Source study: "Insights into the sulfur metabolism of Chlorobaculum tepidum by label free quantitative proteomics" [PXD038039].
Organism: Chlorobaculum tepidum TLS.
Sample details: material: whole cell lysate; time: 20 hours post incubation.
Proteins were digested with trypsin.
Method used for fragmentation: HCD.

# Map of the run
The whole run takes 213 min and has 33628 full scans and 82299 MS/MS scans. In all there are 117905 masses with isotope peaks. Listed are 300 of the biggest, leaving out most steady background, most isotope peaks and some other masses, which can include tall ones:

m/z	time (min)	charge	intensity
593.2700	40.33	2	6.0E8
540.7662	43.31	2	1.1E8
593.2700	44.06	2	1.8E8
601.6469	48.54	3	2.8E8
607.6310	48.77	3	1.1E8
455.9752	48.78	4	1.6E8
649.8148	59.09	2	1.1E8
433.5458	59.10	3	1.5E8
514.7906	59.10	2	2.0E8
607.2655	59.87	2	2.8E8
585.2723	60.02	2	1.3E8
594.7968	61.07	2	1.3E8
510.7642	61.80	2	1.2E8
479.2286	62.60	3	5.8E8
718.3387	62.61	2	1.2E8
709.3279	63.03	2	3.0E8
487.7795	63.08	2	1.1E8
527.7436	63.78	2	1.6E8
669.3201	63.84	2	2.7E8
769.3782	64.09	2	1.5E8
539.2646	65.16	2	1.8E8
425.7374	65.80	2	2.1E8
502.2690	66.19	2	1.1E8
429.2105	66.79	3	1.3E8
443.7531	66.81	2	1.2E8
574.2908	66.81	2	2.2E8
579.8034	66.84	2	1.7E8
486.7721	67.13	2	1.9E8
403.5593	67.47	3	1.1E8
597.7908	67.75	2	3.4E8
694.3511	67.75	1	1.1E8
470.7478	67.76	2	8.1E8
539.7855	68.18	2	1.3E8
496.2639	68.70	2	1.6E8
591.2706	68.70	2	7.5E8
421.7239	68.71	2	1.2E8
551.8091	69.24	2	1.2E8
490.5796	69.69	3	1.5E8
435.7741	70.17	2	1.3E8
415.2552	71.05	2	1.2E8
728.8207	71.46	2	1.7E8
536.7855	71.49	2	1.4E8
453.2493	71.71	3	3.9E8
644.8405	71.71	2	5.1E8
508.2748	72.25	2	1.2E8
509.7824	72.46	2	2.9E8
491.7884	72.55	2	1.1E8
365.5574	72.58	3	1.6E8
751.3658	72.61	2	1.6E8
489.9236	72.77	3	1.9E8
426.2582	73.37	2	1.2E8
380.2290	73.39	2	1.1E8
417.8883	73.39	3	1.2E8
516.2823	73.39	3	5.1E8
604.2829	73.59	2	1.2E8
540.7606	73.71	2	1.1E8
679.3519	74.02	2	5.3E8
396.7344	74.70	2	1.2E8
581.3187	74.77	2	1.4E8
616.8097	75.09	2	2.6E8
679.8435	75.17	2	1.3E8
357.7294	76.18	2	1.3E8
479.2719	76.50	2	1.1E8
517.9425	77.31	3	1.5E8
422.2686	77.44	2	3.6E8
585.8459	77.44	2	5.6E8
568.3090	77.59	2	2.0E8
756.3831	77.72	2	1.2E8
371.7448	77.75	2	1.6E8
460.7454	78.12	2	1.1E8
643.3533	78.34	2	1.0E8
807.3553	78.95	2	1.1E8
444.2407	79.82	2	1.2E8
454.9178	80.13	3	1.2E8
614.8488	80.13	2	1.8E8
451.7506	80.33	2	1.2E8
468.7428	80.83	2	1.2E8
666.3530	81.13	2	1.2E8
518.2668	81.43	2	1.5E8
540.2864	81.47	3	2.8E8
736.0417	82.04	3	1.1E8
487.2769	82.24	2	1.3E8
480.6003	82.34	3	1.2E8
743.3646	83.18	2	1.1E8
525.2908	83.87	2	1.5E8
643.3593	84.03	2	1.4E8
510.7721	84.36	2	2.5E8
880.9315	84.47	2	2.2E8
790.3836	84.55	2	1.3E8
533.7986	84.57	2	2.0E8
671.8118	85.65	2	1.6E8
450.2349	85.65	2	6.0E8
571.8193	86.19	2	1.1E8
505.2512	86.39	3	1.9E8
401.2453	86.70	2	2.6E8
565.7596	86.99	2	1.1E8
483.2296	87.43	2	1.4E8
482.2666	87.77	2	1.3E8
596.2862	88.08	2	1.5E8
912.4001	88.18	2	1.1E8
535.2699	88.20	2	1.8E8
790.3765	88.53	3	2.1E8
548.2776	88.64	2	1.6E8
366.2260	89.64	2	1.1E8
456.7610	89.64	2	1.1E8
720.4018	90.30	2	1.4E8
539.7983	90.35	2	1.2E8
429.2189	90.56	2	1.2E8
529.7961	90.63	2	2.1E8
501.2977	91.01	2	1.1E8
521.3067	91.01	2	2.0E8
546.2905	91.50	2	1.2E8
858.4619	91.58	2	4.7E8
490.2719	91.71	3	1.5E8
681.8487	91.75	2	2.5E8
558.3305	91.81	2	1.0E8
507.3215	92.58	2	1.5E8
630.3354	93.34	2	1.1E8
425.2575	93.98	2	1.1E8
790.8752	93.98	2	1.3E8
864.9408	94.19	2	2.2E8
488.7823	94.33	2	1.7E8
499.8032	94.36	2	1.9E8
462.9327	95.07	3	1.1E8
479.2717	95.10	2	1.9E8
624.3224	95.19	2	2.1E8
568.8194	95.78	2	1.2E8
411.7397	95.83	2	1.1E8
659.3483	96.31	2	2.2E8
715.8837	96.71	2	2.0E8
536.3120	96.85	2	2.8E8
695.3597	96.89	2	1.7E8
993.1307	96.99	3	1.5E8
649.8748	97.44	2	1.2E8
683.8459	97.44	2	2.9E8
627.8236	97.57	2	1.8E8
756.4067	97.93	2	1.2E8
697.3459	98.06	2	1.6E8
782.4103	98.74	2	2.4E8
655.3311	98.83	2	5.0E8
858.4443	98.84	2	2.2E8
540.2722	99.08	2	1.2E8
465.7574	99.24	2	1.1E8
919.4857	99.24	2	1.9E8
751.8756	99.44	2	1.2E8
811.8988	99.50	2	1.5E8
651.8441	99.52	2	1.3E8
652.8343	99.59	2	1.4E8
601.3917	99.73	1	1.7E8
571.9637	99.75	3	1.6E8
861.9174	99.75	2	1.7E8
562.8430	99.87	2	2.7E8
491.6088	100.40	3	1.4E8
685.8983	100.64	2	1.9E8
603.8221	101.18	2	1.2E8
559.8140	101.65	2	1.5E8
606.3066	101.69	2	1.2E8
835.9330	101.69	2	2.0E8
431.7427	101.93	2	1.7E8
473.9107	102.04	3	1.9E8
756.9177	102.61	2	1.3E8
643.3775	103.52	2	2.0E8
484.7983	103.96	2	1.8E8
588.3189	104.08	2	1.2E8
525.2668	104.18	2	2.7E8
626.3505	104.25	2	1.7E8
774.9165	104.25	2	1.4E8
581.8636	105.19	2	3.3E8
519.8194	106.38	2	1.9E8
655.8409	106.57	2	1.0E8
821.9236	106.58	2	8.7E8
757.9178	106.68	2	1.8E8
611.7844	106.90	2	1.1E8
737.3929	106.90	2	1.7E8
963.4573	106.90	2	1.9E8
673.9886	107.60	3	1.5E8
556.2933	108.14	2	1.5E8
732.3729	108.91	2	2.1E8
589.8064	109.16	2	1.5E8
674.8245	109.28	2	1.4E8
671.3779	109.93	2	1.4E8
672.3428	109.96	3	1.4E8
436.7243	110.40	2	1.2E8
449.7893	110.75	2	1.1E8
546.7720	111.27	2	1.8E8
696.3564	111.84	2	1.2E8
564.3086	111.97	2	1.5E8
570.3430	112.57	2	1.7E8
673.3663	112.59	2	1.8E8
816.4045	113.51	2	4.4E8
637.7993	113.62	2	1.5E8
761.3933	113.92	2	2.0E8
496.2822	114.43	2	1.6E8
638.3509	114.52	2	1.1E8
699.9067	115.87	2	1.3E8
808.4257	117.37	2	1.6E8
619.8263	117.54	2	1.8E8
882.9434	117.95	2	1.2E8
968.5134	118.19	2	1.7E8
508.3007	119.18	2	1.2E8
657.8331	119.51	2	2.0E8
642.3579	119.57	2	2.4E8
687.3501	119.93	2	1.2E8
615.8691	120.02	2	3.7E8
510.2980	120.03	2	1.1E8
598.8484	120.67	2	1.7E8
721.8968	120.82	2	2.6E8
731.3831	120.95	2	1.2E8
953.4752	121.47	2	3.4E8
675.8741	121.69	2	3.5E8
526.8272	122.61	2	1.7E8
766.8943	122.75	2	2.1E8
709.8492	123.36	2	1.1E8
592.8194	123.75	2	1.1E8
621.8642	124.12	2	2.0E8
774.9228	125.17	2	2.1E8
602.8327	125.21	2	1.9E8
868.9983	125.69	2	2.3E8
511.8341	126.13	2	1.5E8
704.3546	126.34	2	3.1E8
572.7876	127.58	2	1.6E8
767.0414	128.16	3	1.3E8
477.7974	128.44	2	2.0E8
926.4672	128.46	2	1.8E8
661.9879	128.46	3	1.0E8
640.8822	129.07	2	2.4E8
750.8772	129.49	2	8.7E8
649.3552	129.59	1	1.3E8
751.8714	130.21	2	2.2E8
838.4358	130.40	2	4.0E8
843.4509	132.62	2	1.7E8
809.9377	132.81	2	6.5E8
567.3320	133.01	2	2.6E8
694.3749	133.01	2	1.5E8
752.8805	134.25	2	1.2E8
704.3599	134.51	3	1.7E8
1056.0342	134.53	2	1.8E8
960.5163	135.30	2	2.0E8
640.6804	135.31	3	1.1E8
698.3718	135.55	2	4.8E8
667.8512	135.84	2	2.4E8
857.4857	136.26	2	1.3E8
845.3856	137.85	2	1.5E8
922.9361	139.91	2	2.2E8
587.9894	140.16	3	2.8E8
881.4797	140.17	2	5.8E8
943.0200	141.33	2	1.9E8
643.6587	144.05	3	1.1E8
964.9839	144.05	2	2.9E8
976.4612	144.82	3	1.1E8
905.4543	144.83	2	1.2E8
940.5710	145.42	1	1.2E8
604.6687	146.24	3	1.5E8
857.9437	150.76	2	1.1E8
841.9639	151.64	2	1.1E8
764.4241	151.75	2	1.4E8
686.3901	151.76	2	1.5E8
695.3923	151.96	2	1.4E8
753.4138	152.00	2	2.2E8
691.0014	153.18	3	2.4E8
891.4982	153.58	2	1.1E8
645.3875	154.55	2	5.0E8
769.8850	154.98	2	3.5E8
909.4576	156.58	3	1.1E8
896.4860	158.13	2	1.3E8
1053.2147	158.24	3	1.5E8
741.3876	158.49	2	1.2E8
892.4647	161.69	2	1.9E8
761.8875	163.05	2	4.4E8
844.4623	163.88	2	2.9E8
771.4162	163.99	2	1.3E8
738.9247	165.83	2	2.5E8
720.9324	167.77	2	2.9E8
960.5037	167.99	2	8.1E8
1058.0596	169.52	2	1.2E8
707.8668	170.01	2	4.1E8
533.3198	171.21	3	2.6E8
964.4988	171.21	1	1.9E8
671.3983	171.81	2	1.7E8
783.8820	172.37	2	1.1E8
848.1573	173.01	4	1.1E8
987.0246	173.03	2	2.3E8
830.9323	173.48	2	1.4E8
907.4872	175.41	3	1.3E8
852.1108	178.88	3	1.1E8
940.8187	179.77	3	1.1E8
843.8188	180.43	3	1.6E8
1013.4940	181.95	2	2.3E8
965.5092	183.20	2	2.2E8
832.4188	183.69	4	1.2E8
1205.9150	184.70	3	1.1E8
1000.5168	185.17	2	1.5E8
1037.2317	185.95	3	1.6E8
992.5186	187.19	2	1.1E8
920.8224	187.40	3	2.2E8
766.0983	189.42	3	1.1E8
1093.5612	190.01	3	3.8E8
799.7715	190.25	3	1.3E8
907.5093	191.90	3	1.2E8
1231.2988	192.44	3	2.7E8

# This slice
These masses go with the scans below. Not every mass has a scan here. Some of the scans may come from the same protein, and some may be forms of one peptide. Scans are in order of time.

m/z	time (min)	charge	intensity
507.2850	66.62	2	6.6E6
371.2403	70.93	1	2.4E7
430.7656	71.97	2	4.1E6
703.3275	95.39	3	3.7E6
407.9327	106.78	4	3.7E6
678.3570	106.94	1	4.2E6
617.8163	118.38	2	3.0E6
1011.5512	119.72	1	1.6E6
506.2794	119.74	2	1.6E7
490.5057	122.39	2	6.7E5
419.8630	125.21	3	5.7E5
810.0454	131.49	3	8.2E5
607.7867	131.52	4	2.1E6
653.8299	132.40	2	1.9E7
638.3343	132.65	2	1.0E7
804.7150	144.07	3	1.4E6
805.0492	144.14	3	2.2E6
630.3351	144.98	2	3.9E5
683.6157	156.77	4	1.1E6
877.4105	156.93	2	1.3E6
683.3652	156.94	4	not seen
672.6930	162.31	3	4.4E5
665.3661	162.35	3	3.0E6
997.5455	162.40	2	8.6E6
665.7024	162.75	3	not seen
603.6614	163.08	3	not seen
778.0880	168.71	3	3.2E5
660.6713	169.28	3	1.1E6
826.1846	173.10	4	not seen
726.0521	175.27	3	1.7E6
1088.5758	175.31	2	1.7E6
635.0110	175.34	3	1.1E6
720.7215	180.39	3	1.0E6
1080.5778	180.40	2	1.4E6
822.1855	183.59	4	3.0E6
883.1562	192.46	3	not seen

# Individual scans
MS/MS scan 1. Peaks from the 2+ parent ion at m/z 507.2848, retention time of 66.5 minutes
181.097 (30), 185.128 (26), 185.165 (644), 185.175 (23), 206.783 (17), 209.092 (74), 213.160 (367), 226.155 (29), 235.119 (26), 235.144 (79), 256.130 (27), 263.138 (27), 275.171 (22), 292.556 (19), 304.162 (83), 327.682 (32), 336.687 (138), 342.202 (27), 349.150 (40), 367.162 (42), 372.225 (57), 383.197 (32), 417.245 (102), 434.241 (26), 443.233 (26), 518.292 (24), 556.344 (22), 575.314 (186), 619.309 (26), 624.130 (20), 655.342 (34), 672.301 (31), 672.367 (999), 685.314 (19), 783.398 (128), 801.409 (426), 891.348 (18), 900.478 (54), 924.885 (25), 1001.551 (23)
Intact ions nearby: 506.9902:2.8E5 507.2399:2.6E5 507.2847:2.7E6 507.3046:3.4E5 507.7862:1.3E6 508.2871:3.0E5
Identified fragments:
y2: 304.162
y3: 417.245
y4: 518.292
y5: 575.314
y6: 672.367
y6^2+: 336.687
y7: 801.409
y8: 900.478
b2: 213.160
b3: 342.202
y6-NH3: 655.342
y6-H2O^2+: 327.682
y7-H2O: 783.398
a2: 185.165
internal PGT: 256.130
Proposed peptides:
* LVEPGTIER, probability 99%
Source protein: Phenylacetate-coenzyme A ligase (paaK, Q8KG56)

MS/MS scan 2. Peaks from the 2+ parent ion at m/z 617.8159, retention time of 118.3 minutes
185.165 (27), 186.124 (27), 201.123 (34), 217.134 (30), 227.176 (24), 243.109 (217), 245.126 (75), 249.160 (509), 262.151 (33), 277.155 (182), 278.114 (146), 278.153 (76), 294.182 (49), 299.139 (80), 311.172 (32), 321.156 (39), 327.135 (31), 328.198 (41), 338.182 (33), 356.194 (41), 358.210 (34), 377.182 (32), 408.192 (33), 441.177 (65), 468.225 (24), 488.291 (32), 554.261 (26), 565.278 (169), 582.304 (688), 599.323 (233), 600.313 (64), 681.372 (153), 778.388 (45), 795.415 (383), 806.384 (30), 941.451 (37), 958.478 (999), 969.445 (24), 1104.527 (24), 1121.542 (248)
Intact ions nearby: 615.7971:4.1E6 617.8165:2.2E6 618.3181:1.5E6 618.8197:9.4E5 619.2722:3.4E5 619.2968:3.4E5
Identified fragments:
y2: 338.182
y4: 582.304
y5: 681.372
y6: 795.415
y7: 958.478
y8: 1121.542
b2: 277.155
b4: 554.261
y2-NH3: 321.156
y3-NH3: 468.225
y4-NH3: 565.278
y6-NH3: 778.388
y7-NH3: 941.451
a2: 249.160
internal PF-CO: 217.134
internal PF: 245.126
internal YN: 278.114
internal YY-CO: 299.139
internal NVP: 311.172
internal YY: 327.135
internal YNV: 377.182
internal PFY: 408.192
internal YYN: 441.177
Proposed peptides:
* IYYNVPFYR, probability 99%
Source protein: Phenylacetate-coenzyme A ligase (paaK, Q8KG56)

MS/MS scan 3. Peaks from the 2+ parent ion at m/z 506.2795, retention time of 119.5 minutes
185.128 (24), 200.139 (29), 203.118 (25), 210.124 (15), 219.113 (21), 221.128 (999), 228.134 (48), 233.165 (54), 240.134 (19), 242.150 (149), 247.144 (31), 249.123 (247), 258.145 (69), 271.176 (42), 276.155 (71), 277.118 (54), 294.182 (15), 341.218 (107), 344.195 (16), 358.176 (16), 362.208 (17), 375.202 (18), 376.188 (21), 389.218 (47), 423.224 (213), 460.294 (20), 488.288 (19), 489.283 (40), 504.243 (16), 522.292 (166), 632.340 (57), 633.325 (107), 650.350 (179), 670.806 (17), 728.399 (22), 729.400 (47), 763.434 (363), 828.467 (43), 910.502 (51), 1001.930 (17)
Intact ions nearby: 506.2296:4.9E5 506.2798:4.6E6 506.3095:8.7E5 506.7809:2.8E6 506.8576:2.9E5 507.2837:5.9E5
Identified fragments:
y2: 276.155
y3: 423.224
y4: 522.292
y5: 650.350
y6: 763.434
y7: 910.502
b2: 249.123
b3: 362.208
y2-H2O: 258.145
y5-H2O: 632.340
y5-NH3: 633.325
b3-H2O: 344.195
a2: 221.128
internal QV-CO: 200.139
internal QV: 228.134
internal IQ: 242.150
internal VF: 247.144
internal FE: 277.118
internal IQV: 341.218
internal VFE-H2O: 358.176
internal QVF: 375.202
internal VFE: 376.188
internal FIQ: 389.218
internal FIQV: 488.288
internal QVFE: 504.243
Proposed peptides:
* TFIQVFEK, probability 99%
Source protein: GMP synthase [glutamine-hydrolyzing] (guaA, Q8KFZ5)

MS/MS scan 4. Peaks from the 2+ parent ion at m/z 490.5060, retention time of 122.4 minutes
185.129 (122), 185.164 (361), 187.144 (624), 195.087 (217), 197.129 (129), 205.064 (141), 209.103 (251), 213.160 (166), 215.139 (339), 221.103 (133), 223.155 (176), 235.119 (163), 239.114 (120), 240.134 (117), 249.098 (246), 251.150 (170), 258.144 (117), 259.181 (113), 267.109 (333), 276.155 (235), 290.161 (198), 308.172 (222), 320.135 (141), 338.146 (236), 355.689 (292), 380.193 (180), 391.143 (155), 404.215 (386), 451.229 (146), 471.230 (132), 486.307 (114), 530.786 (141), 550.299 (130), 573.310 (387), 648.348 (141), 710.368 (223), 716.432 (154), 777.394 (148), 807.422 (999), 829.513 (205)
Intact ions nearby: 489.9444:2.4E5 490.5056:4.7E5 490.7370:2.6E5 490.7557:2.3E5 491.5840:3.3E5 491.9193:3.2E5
Identified fragments: none made
Proposed peptides: not identified

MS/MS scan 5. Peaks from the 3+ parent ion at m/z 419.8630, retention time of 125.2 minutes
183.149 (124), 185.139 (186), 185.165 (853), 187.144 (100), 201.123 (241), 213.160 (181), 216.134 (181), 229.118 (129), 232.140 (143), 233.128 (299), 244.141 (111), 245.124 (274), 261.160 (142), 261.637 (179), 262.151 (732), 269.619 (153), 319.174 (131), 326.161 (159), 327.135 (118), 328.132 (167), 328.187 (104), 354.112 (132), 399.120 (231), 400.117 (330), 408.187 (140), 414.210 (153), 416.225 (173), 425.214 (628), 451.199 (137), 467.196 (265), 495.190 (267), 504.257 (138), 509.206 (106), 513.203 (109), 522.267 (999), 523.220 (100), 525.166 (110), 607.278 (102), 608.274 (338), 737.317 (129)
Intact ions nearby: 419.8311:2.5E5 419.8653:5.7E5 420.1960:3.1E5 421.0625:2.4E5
Identified fragments: none made
Proposed peptides: none found

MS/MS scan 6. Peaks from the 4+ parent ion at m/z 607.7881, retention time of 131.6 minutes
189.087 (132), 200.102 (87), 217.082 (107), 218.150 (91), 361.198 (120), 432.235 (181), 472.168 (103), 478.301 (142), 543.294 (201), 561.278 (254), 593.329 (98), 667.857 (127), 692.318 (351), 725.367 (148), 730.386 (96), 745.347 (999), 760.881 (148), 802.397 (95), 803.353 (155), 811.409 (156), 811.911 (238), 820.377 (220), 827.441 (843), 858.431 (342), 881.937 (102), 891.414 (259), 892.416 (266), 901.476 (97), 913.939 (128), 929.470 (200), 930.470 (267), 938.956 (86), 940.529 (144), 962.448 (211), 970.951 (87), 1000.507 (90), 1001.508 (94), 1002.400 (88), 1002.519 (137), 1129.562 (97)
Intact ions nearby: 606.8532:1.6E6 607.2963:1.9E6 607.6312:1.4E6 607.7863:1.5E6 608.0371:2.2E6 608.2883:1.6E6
Identified fragments:
y2: 218.150
y4: 478.301
y5: 593.329
y6: 730.386
y7: 827.441
y8: 940.529
y11^2+: 667.857
y12^2+: 725.367
y13^2+: 760.881
y14^2+: 811.409
y17^2+: 970.951
y14-H2O^2+: 802.397
y17-CH4SO^2+: 938.956
y14^2+ isotope: 811.911
Proposed peptides:
* AVESTDGM(ox)TADWAHLPHDFLAK, probability 99%
Source protein: GMP synthase [glutamine-hydrolyzing] (guaA, Q8KFZ5)
Another precursor seems to contribute: RGLSESDIAAQMEAWR, charge 3, m/z 607.30; its peaks: y2 361.198, y3 432.235, y4 561.278, y5 692.318, b7 745.347, y6 820.377, b8 858.431, y7 891.414, b9 929.470, y8 962.448, b10 1000.507

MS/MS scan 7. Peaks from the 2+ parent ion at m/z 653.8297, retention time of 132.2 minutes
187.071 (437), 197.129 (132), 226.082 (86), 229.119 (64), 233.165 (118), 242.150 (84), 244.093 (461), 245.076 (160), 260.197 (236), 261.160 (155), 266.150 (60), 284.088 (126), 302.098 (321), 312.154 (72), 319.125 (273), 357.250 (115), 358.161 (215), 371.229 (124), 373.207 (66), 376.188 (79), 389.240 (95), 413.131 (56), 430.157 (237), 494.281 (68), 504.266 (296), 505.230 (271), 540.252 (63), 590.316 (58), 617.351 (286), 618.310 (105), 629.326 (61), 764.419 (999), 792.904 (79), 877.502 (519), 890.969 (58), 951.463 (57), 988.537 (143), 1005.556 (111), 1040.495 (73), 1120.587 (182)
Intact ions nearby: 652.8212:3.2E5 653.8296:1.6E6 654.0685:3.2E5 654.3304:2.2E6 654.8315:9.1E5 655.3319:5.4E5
Identified fragments:
y2: 260.197
y3: 389.240
y4: 504.266
y5: 617.351
y6: 764.419
y7: 877.502
y8: 1005.556
y9: 1120.587
b2: 187.071
b3: 302.098
b4: 430.157
y3-H2O: 371.229
y8-NH3: 988.537
y8-H2O^2+: 494.281
b3-H2O: 284.088
b4-NH3: 413.131
internal ID: 229.119
internal IF-CO: 233.165
internal QI: 242.150
internal DQ: 244.093
internal DE: 245.076
internal IF: 261.160
internal IDE: 358.161
internal FID: 376.188
internal FIDE: 505.230
Proposed peptides:
* DADQIFIDELK, probability 99%
Source protein: GMP synthase [glutamine-hydrolyzing] (guaA, Q8KFZ5)

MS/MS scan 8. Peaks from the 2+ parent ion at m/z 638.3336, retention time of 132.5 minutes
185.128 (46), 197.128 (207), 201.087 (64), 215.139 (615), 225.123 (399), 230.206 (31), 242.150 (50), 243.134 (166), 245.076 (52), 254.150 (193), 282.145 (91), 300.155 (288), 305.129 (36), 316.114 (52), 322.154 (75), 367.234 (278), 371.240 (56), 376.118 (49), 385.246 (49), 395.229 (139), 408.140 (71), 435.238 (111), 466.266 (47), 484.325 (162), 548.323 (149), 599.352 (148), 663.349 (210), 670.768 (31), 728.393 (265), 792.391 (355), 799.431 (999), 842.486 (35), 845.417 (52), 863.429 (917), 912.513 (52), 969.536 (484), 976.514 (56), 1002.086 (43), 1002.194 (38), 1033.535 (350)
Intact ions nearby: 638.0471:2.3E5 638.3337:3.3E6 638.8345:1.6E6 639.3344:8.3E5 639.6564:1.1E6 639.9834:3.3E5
Identified fragments:
y2: 322.154
y3: 435.238
y4: 548.323
y5: 663.349
y6: 792.391
y7: 863.429
y8: 976.514
y9: 1033.535
b2: 243.134
b3: 300.155
y2-NH3: 305.129
y3-CH4SO: 371.240
y4-CH4SO: 484.325
y5-CH4SO: 599.352
y6-CH4SO: 728.393
y7-CH4SO: 799.431
y7-H2O: 845.417
y8-CH4SO: 912.513
y9-CH4SO: 969.536
b2-H2O: 225.123
b3-H2O: 282.145
b4-H2O: 395.229
b5-H2O: 466.266
a2: 215.139
internal IA: 185.128
internal AE: 201.087
internal GIA: 242.150
internal ED: 245.076
internal AED: 316.114
Proposed peptides:
* ELGIAEDILM(ox)R, probability 99%
Source protein: GMP synthase [glutamine-hydrolyzing] (guaA, Q8KFZ5)

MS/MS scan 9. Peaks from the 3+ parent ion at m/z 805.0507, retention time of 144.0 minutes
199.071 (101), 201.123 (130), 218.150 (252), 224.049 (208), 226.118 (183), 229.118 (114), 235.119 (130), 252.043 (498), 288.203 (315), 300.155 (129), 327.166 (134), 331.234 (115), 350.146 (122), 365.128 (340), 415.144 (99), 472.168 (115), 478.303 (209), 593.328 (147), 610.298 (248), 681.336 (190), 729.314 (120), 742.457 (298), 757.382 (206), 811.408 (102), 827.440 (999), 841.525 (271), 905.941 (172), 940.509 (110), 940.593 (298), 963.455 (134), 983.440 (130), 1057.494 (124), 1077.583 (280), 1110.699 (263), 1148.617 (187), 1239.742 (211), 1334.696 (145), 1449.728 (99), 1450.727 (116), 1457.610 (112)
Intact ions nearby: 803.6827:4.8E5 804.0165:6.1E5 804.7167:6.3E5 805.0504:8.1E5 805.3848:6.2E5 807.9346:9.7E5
Identified fragments:
y2: 218.150
y3: 331.234
y4: 478.303
y5: 593.328
y7: 827.440
y9: 1077.583
y10: 1148.617
y11: 1334.696
y12: 1449.728
y14^2+: 811.408
b3: 300.155
y2-NH3: 201.123
internal PHD: 350.146
internal PHDFL: 610.298
internal PHDFLA: 681.336
y12 isotope: 1450.727
Proposed peptides:
* AVESTDGMTADWAHLPHDFLAK as its M+1 isotope, probability 99%
Source protein: GMP synthase [glutamine-hydrolyzing] (guaA, Q8KFZ5)

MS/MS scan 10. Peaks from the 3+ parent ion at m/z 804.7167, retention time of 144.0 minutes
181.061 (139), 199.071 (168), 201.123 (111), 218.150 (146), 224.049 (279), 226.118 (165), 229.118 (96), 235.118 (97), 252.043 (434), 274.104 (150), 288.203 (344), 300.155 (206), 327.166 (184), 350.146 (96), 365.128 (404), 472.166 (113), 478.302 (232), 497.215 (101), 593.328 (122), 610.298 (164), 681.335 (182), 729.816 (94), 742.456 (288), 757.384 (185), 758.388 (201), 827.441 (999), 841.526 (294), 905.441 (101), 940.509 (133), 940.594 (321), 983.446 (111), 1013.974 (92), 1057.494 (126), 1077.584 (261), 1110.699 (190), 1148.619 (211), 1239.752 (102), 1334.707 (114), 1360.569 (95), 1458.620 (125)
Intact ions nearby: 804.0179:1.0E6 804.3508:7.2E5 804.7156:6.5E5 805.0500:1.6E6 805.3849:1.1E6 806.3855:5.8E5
Against scan 6, the neutral mass is about 16.00 Da lighter. The peaks in common include scan 6's y2, y4, y5 and y7.
Identified fragments:
y2: 218.150
y4: 478.302
y5: 593.328
y7: 827.441
y9: 1077.584
y10: 1148.619
y11: 1334.707
y16^2+: 905.441
b3: 300.155
y2-NH3: 201.123
internal TDG: 274.104
internal PHD: 350.146
internal PHDF: 497.215
internal PHDFL: 610.298
internal PHDFLA: 681.335
Proposed peptides:
* AVESTDGMTADWAHLPHDFLAK, probability 90%
Source protein: GMP synthase [glutamine-hydrolyzing] (guaA, Q8KFZ5)

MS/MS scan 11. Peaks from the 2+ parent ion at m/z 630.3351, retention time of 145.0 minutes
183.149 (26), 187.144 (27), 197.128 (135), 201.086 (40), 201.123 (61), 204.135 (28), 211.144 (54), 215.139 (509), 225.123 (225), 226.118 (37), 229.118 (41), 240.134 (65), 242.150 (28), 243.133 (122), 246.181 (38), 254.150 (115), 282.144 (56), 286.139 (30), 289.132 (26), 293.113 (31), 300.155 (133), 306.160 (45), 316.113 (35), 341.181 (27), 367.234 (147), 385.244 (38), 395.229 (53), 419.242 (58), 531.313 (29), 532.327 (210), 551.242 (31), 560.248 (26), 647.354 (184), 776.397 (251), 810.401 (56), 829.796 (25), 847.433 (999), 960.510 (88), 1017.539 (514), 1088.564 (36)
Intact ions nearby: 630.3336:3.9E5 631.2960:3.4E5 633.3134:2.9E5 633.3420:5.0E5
Relative to scan 8, the neutral mass is about 16.00 Da lighter. The peaks in common include that scan's b2 and b3. Shifted by that mass: scan 8's y2 to 306.160, y3 to 419.242, y4 to 532.327, y5 to 647.354, y6 to 776.397.
Identified fragments:
y2: 306.160
y3: 419.242
y4: 532.327
y5: 647.354
y6: 776.397
y7: 847.433
y8: 960.510
y9: 1017.539
b2: 243.133
b3: 300.155
y2-NH3: 289.132
b2-H2O: 225.123
b3-H2O: 282.144
b4-H2O: 395.229
a2: 215.139
internal AE: 201.086
internal DI-CO: 201.123
internal DI: 229.118
internal GIA: 242.150
internal AED: 316.113
Proposed peptides:
* ELGIAEDILMR, probability 99%
Source protein: GMP synthase [glutamine-hydrolyzing] (guaA, Q8KFZ5)

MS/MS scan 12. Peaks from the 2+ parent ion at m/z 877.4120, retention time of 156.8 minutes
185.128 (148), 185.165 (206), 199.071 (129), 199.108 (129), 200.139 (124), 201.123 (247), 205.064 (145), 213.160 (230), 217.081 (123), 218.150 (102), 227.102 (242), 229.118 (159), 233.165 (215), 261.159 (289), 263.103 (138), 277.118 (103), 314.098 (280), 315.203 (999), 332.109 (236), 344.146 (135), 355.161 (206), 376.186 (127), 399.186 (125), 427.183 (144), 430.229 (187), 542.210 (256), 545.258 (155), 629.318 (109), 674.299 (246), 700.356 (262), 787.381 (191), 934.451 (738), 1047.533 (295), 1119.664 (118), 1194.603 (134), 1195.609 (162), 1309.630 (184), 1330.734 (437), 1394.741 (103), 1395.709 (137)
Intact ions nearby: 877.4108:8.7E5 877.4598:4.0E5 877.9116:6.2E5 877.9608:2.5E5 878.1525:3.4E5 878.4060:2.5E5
Identified fragments:
y2: 218.150
y3: 315.203
y4: 430.229
y5: 545.258
y6: 674.299
y7: 787.381
y8: 934.451
y9: 1047.533
y10: 1194.603
y11: 1309.630
b2: 217.081
b3: 332.109
y2-H2O: 200.139
y2-NH3: 201.123
b2-H2O: 199.071
b3-H2O: 314.098
b4-H2O: 427.183
b5-H2O: 542.210
internal DL: 229.118
internal FI-CO: 233.165
internal FI: 261.159
internal DF: 263.103
internal DLD: 344.146
internal LDF: 376.186
y10 isotope: 1195.609
Proposed peptides:
* ESDLDFIFIEDDPAK, probability 99%
Source protein: Cytokinin riboside 5'-monophosphate phosphoribohydrolase (CT1564, Q8KC62)

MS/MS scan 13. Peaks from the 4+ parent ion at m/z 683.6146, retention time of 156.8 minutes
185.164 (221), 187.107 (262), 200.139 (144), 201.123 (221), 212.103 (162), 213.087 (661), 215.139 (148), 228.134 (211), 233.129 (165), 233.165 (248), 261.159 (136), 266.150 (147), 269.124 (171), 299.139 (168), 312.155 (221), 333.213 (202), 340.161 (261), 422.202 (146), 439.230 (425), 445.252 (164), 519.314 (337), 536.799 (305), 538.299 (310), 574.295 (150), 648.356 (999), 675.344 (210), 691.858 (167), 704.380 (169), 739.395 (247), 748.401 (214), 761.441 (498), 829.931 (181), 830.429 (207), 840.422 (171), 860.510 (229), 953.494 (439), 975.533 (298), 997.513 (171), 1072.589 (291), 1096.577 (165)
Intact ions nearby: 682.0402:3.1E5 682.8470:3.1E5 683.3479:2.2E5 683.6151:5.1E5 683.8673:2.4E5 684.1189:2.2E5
Identified fragments:
y3: 333.213
y5: 519.314
y6: 648.356
y7: 761.441
y8: 860.510
y9: 975.533
y10: 1072.589
y10^2+: 536.799
b2: 228.134
b8: 997.513
b9: 1096.577
b12^2+: 691.858
b13^2+: 748.401
b14^2+: 829.931
b13-H2O^2+: 739.395
a2: 200.139
internal SV: 187.107
internal PD: 213.087
internal TL: 215.139
internal FL-CO: 233.165
internal FL: 261.159
internal PDV: 312.155
b14^2+ isotope: 830.429
Proposed peptides:
* NIHDEKFLVQGTLYPDVIESVSVK as its M+1 isotope, probability 99%
Source protein: GMP synthase [glutamine-hydrolyzing] (guaA, Q8KFZ5)

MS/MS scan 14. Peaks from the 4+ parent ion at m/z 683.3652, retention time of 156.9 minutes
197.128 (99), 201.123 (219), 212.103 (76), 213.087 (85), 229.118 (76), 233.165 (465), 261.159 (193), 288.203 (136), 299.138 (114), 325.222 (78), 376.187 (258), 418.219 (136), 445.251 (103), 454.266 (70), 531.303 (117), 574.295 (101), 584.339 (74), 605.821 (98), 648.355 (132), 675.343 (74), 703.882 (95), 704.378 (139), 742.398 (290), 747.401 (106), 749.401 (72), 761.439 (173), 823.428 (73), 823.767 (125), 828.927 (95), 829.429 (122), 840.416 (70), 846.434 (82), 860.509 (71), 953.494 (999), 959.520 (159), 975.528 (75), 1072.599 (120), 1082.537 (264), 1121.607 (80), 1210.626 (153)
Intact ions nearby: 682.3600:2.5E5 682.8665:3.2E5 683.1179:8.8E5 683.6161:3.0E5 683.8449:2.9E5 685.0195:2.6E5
Identified fragments:
y6: 648.355
y7: 761.439
y8: 860.509
y9: 975.528
Proposed peptides:
* NIHDEKFLVQGTLYPDVIESVSVK, probability 60%
* anything else, probability 40%
Source protein: GMP synthase [glutamine-hydrolyzing] (guaA, Q8KFZ5), if the peptide is right
Another precursor seems to contribute: LFDIGGDKLIYSPVKEPNPNLGWR, charge 4, m/z 682.87; its peaks: b2 261.159, b3 376.187, y3 418.219, y4 531.303, y6 742.398, b8 846.434, y8 953.494, b9 959.520, b10 1072.599, y9 1082.537, y10 1210.626

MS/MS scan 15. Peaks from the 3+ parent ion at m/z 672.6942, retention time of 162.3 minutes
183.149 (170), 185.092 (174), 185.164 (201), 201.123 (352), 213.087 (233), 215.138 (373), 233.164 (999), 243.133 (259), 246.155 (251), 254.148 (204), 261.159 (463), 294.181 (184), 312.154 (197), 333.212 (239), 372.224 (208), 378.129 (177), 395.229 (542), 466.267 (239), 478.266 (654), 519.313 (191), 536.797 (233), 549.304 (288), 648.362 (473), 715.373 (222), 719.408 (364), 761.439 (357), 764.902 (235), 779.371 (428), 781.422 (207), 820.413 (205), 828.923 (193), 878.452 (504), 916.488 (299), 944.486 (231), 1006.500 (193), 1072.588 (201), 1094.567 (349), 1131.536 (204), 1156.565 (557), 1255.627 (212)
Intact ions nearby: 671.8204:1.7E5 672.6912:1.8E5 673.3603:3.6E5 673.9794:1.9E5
Identified fragments: none made
Proposed peptides: no peptide assigned

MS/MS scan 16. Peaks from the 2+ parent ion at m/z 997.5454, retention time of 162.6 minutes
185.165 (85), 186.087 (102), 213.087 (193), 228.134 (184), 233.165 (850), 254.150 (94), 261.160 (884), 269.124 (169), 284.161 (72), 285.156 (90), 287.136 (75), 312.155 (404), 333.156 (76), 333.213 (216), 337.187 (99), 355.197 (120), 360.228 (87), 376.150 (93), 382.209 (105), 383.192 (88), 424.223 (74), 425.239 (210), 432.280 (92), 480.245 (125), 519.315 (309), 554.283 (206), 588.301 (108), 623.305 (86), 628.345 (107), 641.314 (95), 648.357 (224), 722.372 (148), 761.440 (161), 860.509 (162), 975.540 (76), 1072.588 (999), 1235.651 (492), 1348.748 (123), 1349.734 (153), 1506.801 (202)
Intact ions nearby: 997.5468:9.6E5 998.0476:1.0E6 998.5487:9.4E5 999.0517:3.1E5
Identified fragments:
y3: 333.213
y4: 432.280
y5: 519.315
y6: 648.357
y7: 761.440
y8: 860.509
y9: 975.540
y10: 1072.588
y11: 1235.651
y14: 1506.801
b2: 261.160
b3: 360.228
b6-H2O: 628.345
a2: 233.165
internal QG: 186.087
internal PD: 213.087
internal VQ: 228.134
internal QGT-H2O: 269.124
internal VQG: 285.156
internal QGT: 287.136
internal PDV: 312.155
internal YPD: 376.150
internal PDVI: 425.239
internal PDVIE: 554.283
internal PDVIES: 641.314
Proposed peptides:
* FLVQGTLYPDVIESVSVK, probability 99%
Source protein: GMP synthase [glutamine-hydrolyzing] (guaA, Q8KFZ5)

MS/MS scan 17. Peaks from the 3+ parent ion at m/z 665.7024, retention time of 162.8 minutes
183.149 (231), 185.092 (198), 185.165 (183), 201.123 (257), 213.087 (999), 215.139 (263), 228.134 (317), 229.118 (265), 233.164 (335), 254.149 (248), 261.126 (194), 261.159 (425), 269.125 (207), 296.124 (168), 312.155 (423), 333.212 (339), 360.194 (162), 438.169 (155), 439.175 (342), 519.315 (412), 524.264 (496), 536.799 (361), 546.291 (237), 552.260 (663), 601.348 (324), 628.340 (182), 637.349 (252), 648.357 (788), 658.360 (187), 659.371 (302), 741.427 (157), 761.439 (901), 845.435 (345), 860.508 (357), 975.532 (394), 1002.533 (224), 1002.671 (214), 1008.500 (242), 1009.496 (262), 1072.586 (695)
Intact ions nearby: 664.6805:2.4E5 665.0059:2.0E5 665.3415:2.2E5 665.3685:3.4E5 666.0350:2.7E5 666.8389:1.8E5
Identified fragments:
y3: 333.212
y5: 519.315
y6: 648.357
y7: 761.439
y8: 860.508
y9: 975.532
y10: 1072.586
y10^2+: 536.799
b2: 261.159
b6-H2O: 628.340
b7-H2O: 741.427
b9-NH3: 1002.533
a2: 233.164
internal PD-CO: 185.092
internal PD: 213.087
internal TL: 215.139
internal VQ: 228.134
internal PDV: 312.155
Proposed peptides:
* FLVQGTLYPDVIESVSVK as its M+1 isotope, probability 90%
Source protein: GMP synthase [glutamine-hydrolyzing] (guaA, Q8KFZ5)

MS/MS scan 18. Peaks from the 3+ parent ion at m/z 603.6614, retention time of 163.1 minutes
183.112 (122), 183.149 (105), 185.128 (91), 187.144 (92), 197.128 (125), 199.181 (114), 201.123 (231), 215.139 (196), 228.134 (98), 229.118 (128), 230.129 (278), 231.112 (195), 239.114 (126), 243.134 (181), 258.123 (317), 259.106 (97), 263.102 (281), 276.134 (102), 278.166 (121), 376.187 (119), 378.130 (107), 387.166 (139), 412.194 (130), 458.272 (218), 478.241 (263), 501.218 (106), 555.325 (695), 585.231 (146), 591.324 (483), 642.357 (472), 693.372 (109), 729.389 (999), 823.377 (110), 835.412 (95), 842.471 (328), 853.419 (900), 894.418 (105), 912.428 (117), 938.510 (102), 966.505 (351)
Identified fragments: none made
Proposed peptides: no reliable match

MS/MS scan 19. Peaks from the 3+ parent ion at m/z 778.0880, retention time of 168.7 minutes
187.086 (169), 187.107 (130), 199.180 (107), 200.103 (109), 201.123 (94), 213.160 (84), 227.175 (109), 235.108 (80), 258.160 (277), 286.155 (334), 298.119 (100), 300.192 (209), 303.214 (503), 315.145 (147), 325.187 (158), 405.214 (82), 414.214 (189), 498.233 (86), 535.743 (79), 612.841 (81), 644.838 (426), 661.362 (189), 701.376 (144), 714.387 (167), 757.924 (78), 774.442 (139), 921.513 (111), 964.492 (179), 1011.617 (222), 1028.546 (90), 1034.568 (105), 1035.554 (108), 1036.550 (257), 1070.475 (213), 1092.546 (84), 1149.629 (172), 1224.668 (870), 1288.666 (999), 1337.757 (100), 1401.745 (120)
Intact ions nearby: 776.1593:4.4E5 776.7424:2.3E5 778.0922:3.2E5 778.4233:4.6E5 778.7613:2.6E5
Identified fragments:
y2: 303.214
y9: 964.492
y10: 1092.546
y12: 1288.666
y12^2+: 644.838
y13: 1401.745
y13^2+: 701.376
y14^2+: 757.924
b2: 286.155
b3: 414.214
y7-CH4SO: 714.387
y10-CH4SO: 1028.546
y12-CH4SO: 1224.668
y12-CH4SO^2+: 612.841
y13-CH4SO: 1337.757
a2: 258.160
internal SV: 187.107
internal LL-CO: 199.180
internal QA: 200.103
internal VL: 213.160
internal LL: 227.175
internal FS: 235.108
internal SVL: 300.192
internal WQ: 315.145
internal PVQ: 325.187
internal AFSV: 405.214
Proposed peptides:
* VWQAFSVLLPVQSVGVM(ox)GDKR, probability 90%
Source protein: GMP synthase [glutamine-hydrolyzing] (guaA, Q8KFZ5)
Another precursor seems to contribute: IQRDPSDEELLDFLNATSLR, charge 3, m/z 778.06; its peaks: y6 661.362, y7 774.442, y8 921.513, b9 1070.475, y10 1149.629

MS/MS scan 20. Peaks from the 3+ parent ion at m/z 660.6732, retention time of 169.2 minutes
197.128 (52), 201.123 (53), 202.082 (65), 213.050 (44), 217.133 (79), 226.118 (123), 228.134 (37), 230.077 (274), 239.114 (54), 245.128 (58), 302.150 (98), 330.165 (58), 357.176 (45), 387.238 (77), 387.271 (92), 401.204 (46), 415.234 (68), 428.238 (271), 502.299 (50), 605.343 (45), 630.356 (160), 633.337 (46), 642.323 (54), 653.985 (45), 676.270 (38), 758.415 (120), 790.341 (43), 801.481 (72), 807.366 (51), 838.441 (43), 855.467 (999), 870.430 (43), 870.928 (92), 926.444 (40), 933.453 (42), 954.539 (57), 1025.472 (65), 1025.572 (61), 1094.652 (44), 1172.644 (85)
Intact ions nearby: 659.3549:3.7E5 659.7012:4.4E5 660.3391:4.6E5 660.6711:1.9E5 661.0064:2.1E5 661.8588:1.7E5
Identified fragments:
y3: 387.271
y4: 502.299
y5: 630.356
y6: 758.415
y7: 855.467
y7^2+: 428.238
y8: 954.539
y9: 1025.572
y10: 1172.644
b2: 230.077
b7: 807.366
b9: 1025.472
y7-NH3: 838.441
b2-NH3: 213.050
b6-H2O: 676.270
b7-NH3: 790.341
a2: 202.082
internal VP: 197.128
internal PF-CO: 217.133
internal PQ: 226.118
internal PF: 245.128
internal PFG: 302.150
internal QDI: 357.176
internal PFGL: 415.234
internal PFGLFA: 633.337
Proposed peptides:
* DNYPFGLFAVPQQDIVR as its M+1 isotope, probability 99%
Source protein: Phenylacetate-coenzyme A ligase (paaK, Q8KG56)

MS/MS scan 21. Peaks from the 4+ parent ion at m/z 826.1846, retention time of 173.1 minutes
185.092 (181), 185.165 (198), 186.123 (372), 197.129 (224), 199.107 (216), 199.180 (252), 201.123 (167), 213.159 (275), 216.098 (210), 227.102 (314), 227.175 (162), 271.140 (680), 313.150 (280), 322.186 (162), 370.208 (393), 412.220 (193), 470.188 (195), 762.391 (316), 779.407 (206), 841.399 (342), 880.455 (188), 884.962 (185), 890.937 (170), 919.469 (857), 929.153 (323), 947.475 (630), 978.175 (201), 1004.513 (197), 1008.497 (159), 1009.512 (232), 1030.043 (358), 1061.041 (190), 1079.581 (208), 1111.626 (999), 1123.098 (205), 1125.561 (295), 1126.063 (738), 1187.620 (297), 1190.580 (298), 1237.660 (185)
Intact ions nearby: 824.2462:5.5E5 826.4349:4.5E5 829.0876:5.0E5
Identified fragments:
y9: 1111.626
y17^2+: 1030.043
y18^2+: 1079.581
y19^2+: 1123.098
y20^2+: 1187.620
y24^3+: 929.153
y25^3+: 978.175
b3: 271.140
b4: 370.208
internal PSQ: 313.150
internal PSQV: 412.220
Proposed peptides:
* GVNVFPSQVESVLLEM(ox)SETKPHYLLVVDR, probability 90%
Source protein: Phenylacetate-coenzyme A ligase (paaK, Q8KG56)

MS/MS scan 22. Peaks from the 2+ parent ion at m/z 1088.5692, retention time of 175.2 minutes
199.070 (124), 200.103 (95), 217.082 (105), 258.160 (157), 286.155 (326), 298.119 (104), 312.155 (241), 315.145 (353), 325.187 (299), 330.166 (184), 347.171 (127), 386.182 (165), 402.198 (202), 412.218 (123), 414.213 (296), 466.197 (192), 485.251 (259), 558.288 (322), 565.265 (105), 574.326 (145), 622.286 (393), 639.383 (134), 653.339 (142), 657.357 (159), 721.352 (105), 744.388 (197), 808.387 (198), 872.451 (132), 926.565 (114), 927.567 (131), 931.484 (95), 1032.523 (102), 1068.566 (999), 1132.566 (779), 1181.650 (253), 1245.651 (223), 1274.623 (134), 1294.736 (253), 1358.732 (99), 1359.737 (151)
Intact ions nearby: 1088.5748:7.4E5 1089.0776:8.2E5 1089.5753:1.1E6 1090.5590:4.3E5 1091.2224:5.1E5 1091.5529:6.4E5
Relative to scan 19, the neutral mass is about 156.12 Da lighter. Recurring here: that scan's b2 and b3. Shifted by that mass: scan 19's y9 to 808.387 (y8 here), y12 to 1132.566 (y11 here), y13 to 1245.651 (y12 here).
Identified fragments:
y4: 466.197
y5: 565.265
y6: 622.286
y7: 721.352
y8: 808.387
y11: 1132.566
y12: 1245.651
y13: 1358.732
b2: 286.155
b3: 414.213
b4: 485.251
y4-CH4SO: 402.198
y6-CH4SO: 558.288
y7-CH4SO: 657.357
y8-CH4SO: 744.388
y9-CH4SO: 872.451
y11-CH4SO: 1068.566
y12-CH4SO: 1181.650
y13-CH4SO: 1294.736
a2: 258.160
internal PVQ: 325.187
internal QAF: 347.171
internal WQA: 386.182
internal PVQS: 412.218
y13 isotope: 1359.737
Proposed peptides:
* VWQAFSVLLPVQSVGVM(ox)GDK, probability 90%
Source protein: GMP synthase [glutamine-hydrolyzing] (guaA, Q8KFZ5)

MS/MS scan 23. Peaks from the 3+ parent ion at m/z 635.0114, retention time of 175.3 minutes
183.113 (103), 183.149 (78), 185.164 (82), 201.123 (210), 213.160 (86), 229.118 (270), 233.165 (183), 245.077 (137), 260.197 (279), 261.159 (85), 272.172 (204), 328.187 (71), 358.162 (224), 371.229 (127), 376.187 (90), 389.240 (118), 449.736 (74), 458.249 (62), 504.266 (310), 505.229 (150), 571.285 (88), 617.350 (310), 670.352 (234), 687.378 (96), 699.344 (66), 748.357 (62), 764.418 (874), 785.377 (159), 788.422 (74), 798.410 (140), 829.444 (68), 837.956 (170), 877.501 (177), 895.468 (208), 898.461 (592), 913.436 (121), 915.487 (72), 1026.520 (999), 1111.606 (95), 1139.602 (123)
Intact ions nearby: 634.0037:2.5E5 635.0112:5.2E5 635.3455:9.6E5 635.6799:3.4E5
Against scan 7, this peptide measures about 596.37 Da heavier. Recurring here: that scan's y2, y3, y4, y5, y6 and y7. Shifted by that mass: that scan's b3 to 898.461 (b8 here), b4 to 1026.520 (b9 here).
Identified fragments:
y2: 260.197
y3: 389.240
y4: 504.266
y5: 617.350
y6: 764.418
y7: 877.501
y13^2+: 788.422
y14^2+: 837.956
y15^2+: 895.468
b2: 229.118
b3: 328.187
b8: 898.461
b8^2+: 449.736
b9: 1026.520
b10: 1139.602
y3-H2O: 371.229
y14-NH3^2+: 829.444
a2: 201.123
a10: 1111.606
internal VL-CO: 185.164
internal VL: 213.160
internal IF-CO: 233.165
internal DE: 245.077
internal IF: 261.159
internal IDE: 358.162
internal FID: 376.187
internal FIDE: 505.229
Proposed peptides:
* LDVLRDADQIFIDELK, probability 99%
Source protein: GMP synthase [glutamine-hydrolyzing] (guaA, Q8KFZ5)

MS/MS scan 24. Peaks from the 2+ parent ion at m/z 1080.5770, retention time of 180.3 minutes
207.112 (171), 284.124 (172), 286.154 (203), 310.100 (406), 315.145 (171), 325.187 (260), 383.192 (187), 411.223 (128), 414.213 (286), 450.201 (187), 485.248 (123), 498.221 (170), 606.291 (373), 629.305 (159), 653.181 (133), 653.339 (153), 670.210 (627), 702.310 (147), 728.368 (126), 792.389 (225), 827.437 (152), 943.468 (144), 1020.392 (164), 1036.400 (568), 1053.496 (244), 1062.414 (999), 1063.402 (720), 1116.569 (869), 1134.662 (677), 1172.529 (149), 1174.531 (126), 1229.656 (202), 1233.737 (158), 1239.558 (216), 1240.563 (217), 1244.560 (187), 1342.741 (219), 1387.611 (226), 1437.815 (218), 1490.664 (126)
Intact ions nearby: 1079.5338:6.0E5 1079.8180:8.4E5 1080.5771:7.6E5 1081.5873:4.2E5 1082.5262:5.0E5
Compared with scan 22, the neutral mass is about 15.98 Da lighter. The peaks in common include scan 22's b2, b3 and b4. Moved by the same mass: scan 22's y4 to 450.201, y6 to 606.291, y8 to 792.389, y11 to 1116.569, y12 to 1229.656.
Identified fragments:
y4: 450.201
y6: 606.291
y8: 792.389
y11: 1116.569
y12: 1229.656
y13: 1342.741
b2: 286.154
b3: 414.213
b4: 485.248
internal PVQ: 325.187
Proposed peptides:
* VWQAFSVLLPVQSVGVMGDK, probability 90%
Source protein: GMP synthase [glutamine-hydrolyzing] (guaA, Q8KFZ5)
Another precursor seems to contribute: LRDVSYFGDADQFSFTGSADDDVVYQYR, charge 3, m/z 1079.48; its peaks: y4 629.305, y5 728.368, y6 827.437, b9 1053.496, b11 1239.558, y12 1387.611

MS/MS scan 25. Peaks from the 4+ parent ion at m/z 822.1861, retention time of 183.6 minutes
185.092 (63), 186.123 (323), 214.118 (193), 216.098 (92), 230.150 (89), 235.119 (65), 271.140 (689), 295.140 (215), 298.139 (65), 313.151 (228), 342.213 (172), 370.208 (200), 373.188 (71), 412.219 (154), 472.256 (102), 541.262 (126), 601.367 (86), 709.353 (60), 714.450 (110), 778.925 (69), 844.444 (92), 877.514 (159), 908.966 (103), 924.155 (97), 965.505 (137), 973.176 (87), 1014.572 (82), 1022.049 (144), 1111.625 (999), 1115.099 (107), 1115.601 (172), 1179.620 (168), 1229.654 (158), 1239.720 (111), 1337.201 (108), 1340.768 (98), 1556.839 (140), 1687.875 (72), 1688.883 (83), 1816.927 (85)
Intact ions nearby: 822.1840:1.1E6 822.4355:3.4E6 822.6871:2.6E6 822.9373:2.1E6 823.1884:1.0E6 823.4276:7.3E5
Relative to scan 21, this peptide measures about 15.99 Da lighter. Recurring here: that scan's b3, b4 and y9. Shifted by that mass, divided by the ion's charge: that scan's y17^2+ to 1022.049, y19^2+ to 1115.099, y20^2+ to 1179.620.
Identified fragments:
y5: 601.367
y6: 714.450
y7: 877.514
y8: 1014.572
y9: 1111.625
y10: 1239.720
y11: 1340.768
y13: 1556.839
y13^2+: 778.925
y14: 1687.875
y14^2+: 844.444
y15^2+: 908.966
y16^2+: 965.505
y17^2+: 1022.049
y19^2+: 1115.099
y20^2+: 1179.620
b3: 271.140
b4: 370.208
b17: 1816.927
a4: 342.213
internal PS: 185.092
internal VN-CO: 186.123
internal VN: 214.118
internal SQ: 216.098
internal TK: 230.150
internal PH: 235.119
internal PSQ-H2O: 295.140
internal PSQ: 313.151
internal PSQV: 412.219
internal PSQVE: 541.262
y19^2+ isotope: 1115.601
y14 isotope: 1688.883
Proposed peptides:
* GVNVFPSQVESVLLEMSETKPHYLLVVDR, probability 99%
Source protein: Phenylacetate-coenzyme A ligase (paaK, Q8KG56)

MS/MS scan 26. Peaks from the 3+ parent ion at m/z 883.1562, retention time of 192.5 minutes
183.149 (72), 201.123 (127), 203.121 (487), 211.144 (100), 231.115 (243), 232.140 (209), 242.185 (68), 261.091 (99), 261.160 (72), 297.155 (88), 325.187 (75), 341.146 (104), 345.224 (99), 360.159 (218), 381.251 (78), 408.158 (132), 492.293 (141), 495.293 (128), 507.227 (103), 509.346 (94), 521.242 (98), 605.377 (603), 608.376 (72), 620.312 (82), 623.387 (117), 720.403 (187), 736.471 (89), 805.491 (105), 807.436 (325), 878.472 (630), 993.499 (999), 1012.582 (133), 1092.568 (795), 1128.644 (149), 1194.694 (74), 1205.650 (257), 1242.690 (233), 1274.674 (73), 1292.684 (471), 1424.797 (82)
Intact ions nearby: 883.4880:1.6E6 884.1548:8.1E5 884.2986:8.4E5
Identified fragments:
y2: 232.140
y3: 345.224
y4: 492.293
y5: 605.377
y6: 720.403
y7: 807.436
y8: 878.472
y9: 993.499
y10: 1092.568
y11: 1205.650
y12: 1292.684
b2: 231.115
b3: 360.159
b4: 507.227
b5: 620.312
b10: 1128.644
b11: 1242.690
b13-H2O: 1424.797
a2: 203.121
internal PL-CO: 183.149
internal IS: 201.123
internal PL: 211.144
internal LK: 242.185
internal ME: 261.091
internal FL: 261.160
internal PLGL: 381.251
internal MEF: 408.158
internal PLGLN: 495.293
internal MEFL: 521.242
internal PLGLNI: 608.376
Proposed peptides:
* VMEFLKPLGLNISLVDASDLFLGR, probability 99%
Source protein: GMP synthase [glutamine-hydrolyzing] (guaA, Q8KFZ5)

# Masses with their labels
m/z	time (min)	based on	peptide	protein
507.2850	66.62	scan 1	LVEPGTIER	paaK
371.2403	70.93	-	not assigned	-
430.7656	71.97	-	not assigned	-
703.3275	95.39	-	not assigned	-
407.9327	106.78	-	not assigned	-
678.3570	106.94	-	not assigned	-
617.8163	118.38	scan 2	IYYNVPFYR	paaK
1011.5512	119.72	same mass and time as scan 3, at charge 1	TFIQVFEK	guaA
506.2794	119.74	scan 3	TFIQVFEK	guaA
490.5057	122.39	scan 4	not assigned	-
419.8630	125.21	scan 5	not assigned	-
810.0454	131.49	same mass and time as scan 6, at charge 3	AVESTDGM(ox)TADWAHLPHDFLAK	guaA
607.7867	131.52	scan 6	AVESTDGM(ox)TADWAHLPHDFLAK	guaA
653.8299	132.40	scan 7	DADQIFIDELK	guaA
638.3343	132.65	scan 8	ELGIAEDILM(ox)R	guaA
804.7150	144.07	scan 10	AVESTDGMTADWAHLPHDFLAK	guaA
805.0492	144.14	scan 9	AVESTDGMTADWAHLPHDFLAK as its M+1 isotope	guaA
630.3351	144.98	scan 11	ELGIAEDILMR	guaA
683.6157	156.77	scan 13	NIHDEKFLVQGTLYPDVIESVSVK as its M+1 isotope	guaA
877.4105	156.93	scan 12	ESDLDFIFIEDDPAK	Cytokinin riboside 5'-monophosphate phosphoribohydrolase (Q8KC62)
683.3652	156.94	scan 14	NIHDEKFLVQGTLYPDVIESVSVK (uncertain)	guaA, if the peptide is right
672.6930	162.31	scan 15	not assigned	-
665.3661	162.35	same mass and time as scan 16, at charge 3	FLVQGTLYPDVIESVSVK	guaA
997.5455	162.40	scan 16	FLVQGTLYPDVIESVSVK	guaA
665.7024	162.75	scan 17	FLVQGTLYPDVIESVSVK as its M+1 isotope	guaA
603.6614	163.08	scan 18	not assigned	-
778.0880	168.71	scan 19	VWQAFSVLLPVQSVGVM(ox)GDKR	guaA
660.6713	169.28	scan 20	DNYPFGLFAVPQQDIVR as its M+1 isotope	paaK
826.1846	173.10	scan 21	GVNVFPSQVESVLLEM(ox)SETKPHYLLVVDR	paaK
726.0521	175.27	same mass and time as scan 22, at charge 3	VWQAFSVLLPVQSVGVM(ox)GDK	guaA
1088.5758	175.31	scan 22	VWQAFSVLLPVQSVGVM(ox)GDK	guaA
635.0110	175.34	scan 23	LDVLRDADQIFIDELK	guaA
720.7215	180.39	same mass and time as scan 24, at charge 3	VWQAFSVLLPVQSVGVMGDK	guaA
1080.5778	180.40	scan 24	VWQAFSVLLPVQSVGVMGDK	guaA
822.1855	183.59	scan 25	GVNVFPSQVESVLLEMSETKPHYLLVVDR	paaK
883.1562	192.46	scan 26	VMEFLKPLGLNISLVDASDLFLGR	guaA

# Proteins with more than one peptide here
- Scans 1, 2, 20, 21 and 25: 4 peptides of Phenylacetate-coenzyme A ligase (paaK, Q8KG56). These scans cover residues 30-38, 70-86, 334-362 and 410-418 of its 439 residues.
- Scans 3, 6, 7, 8, 9, 10, 11, 13, 16, 17, 19, 22, 23, 24 and 26: 10 peptides of GMP synthase [glutamine-hydrolyzing] (guaA, Q8KFZ5). These scans cover residues 269-292, 309-340, 381-391, 412-427, 435-455 and 465-486 of its 516 residues. Scan 14 may belong here too.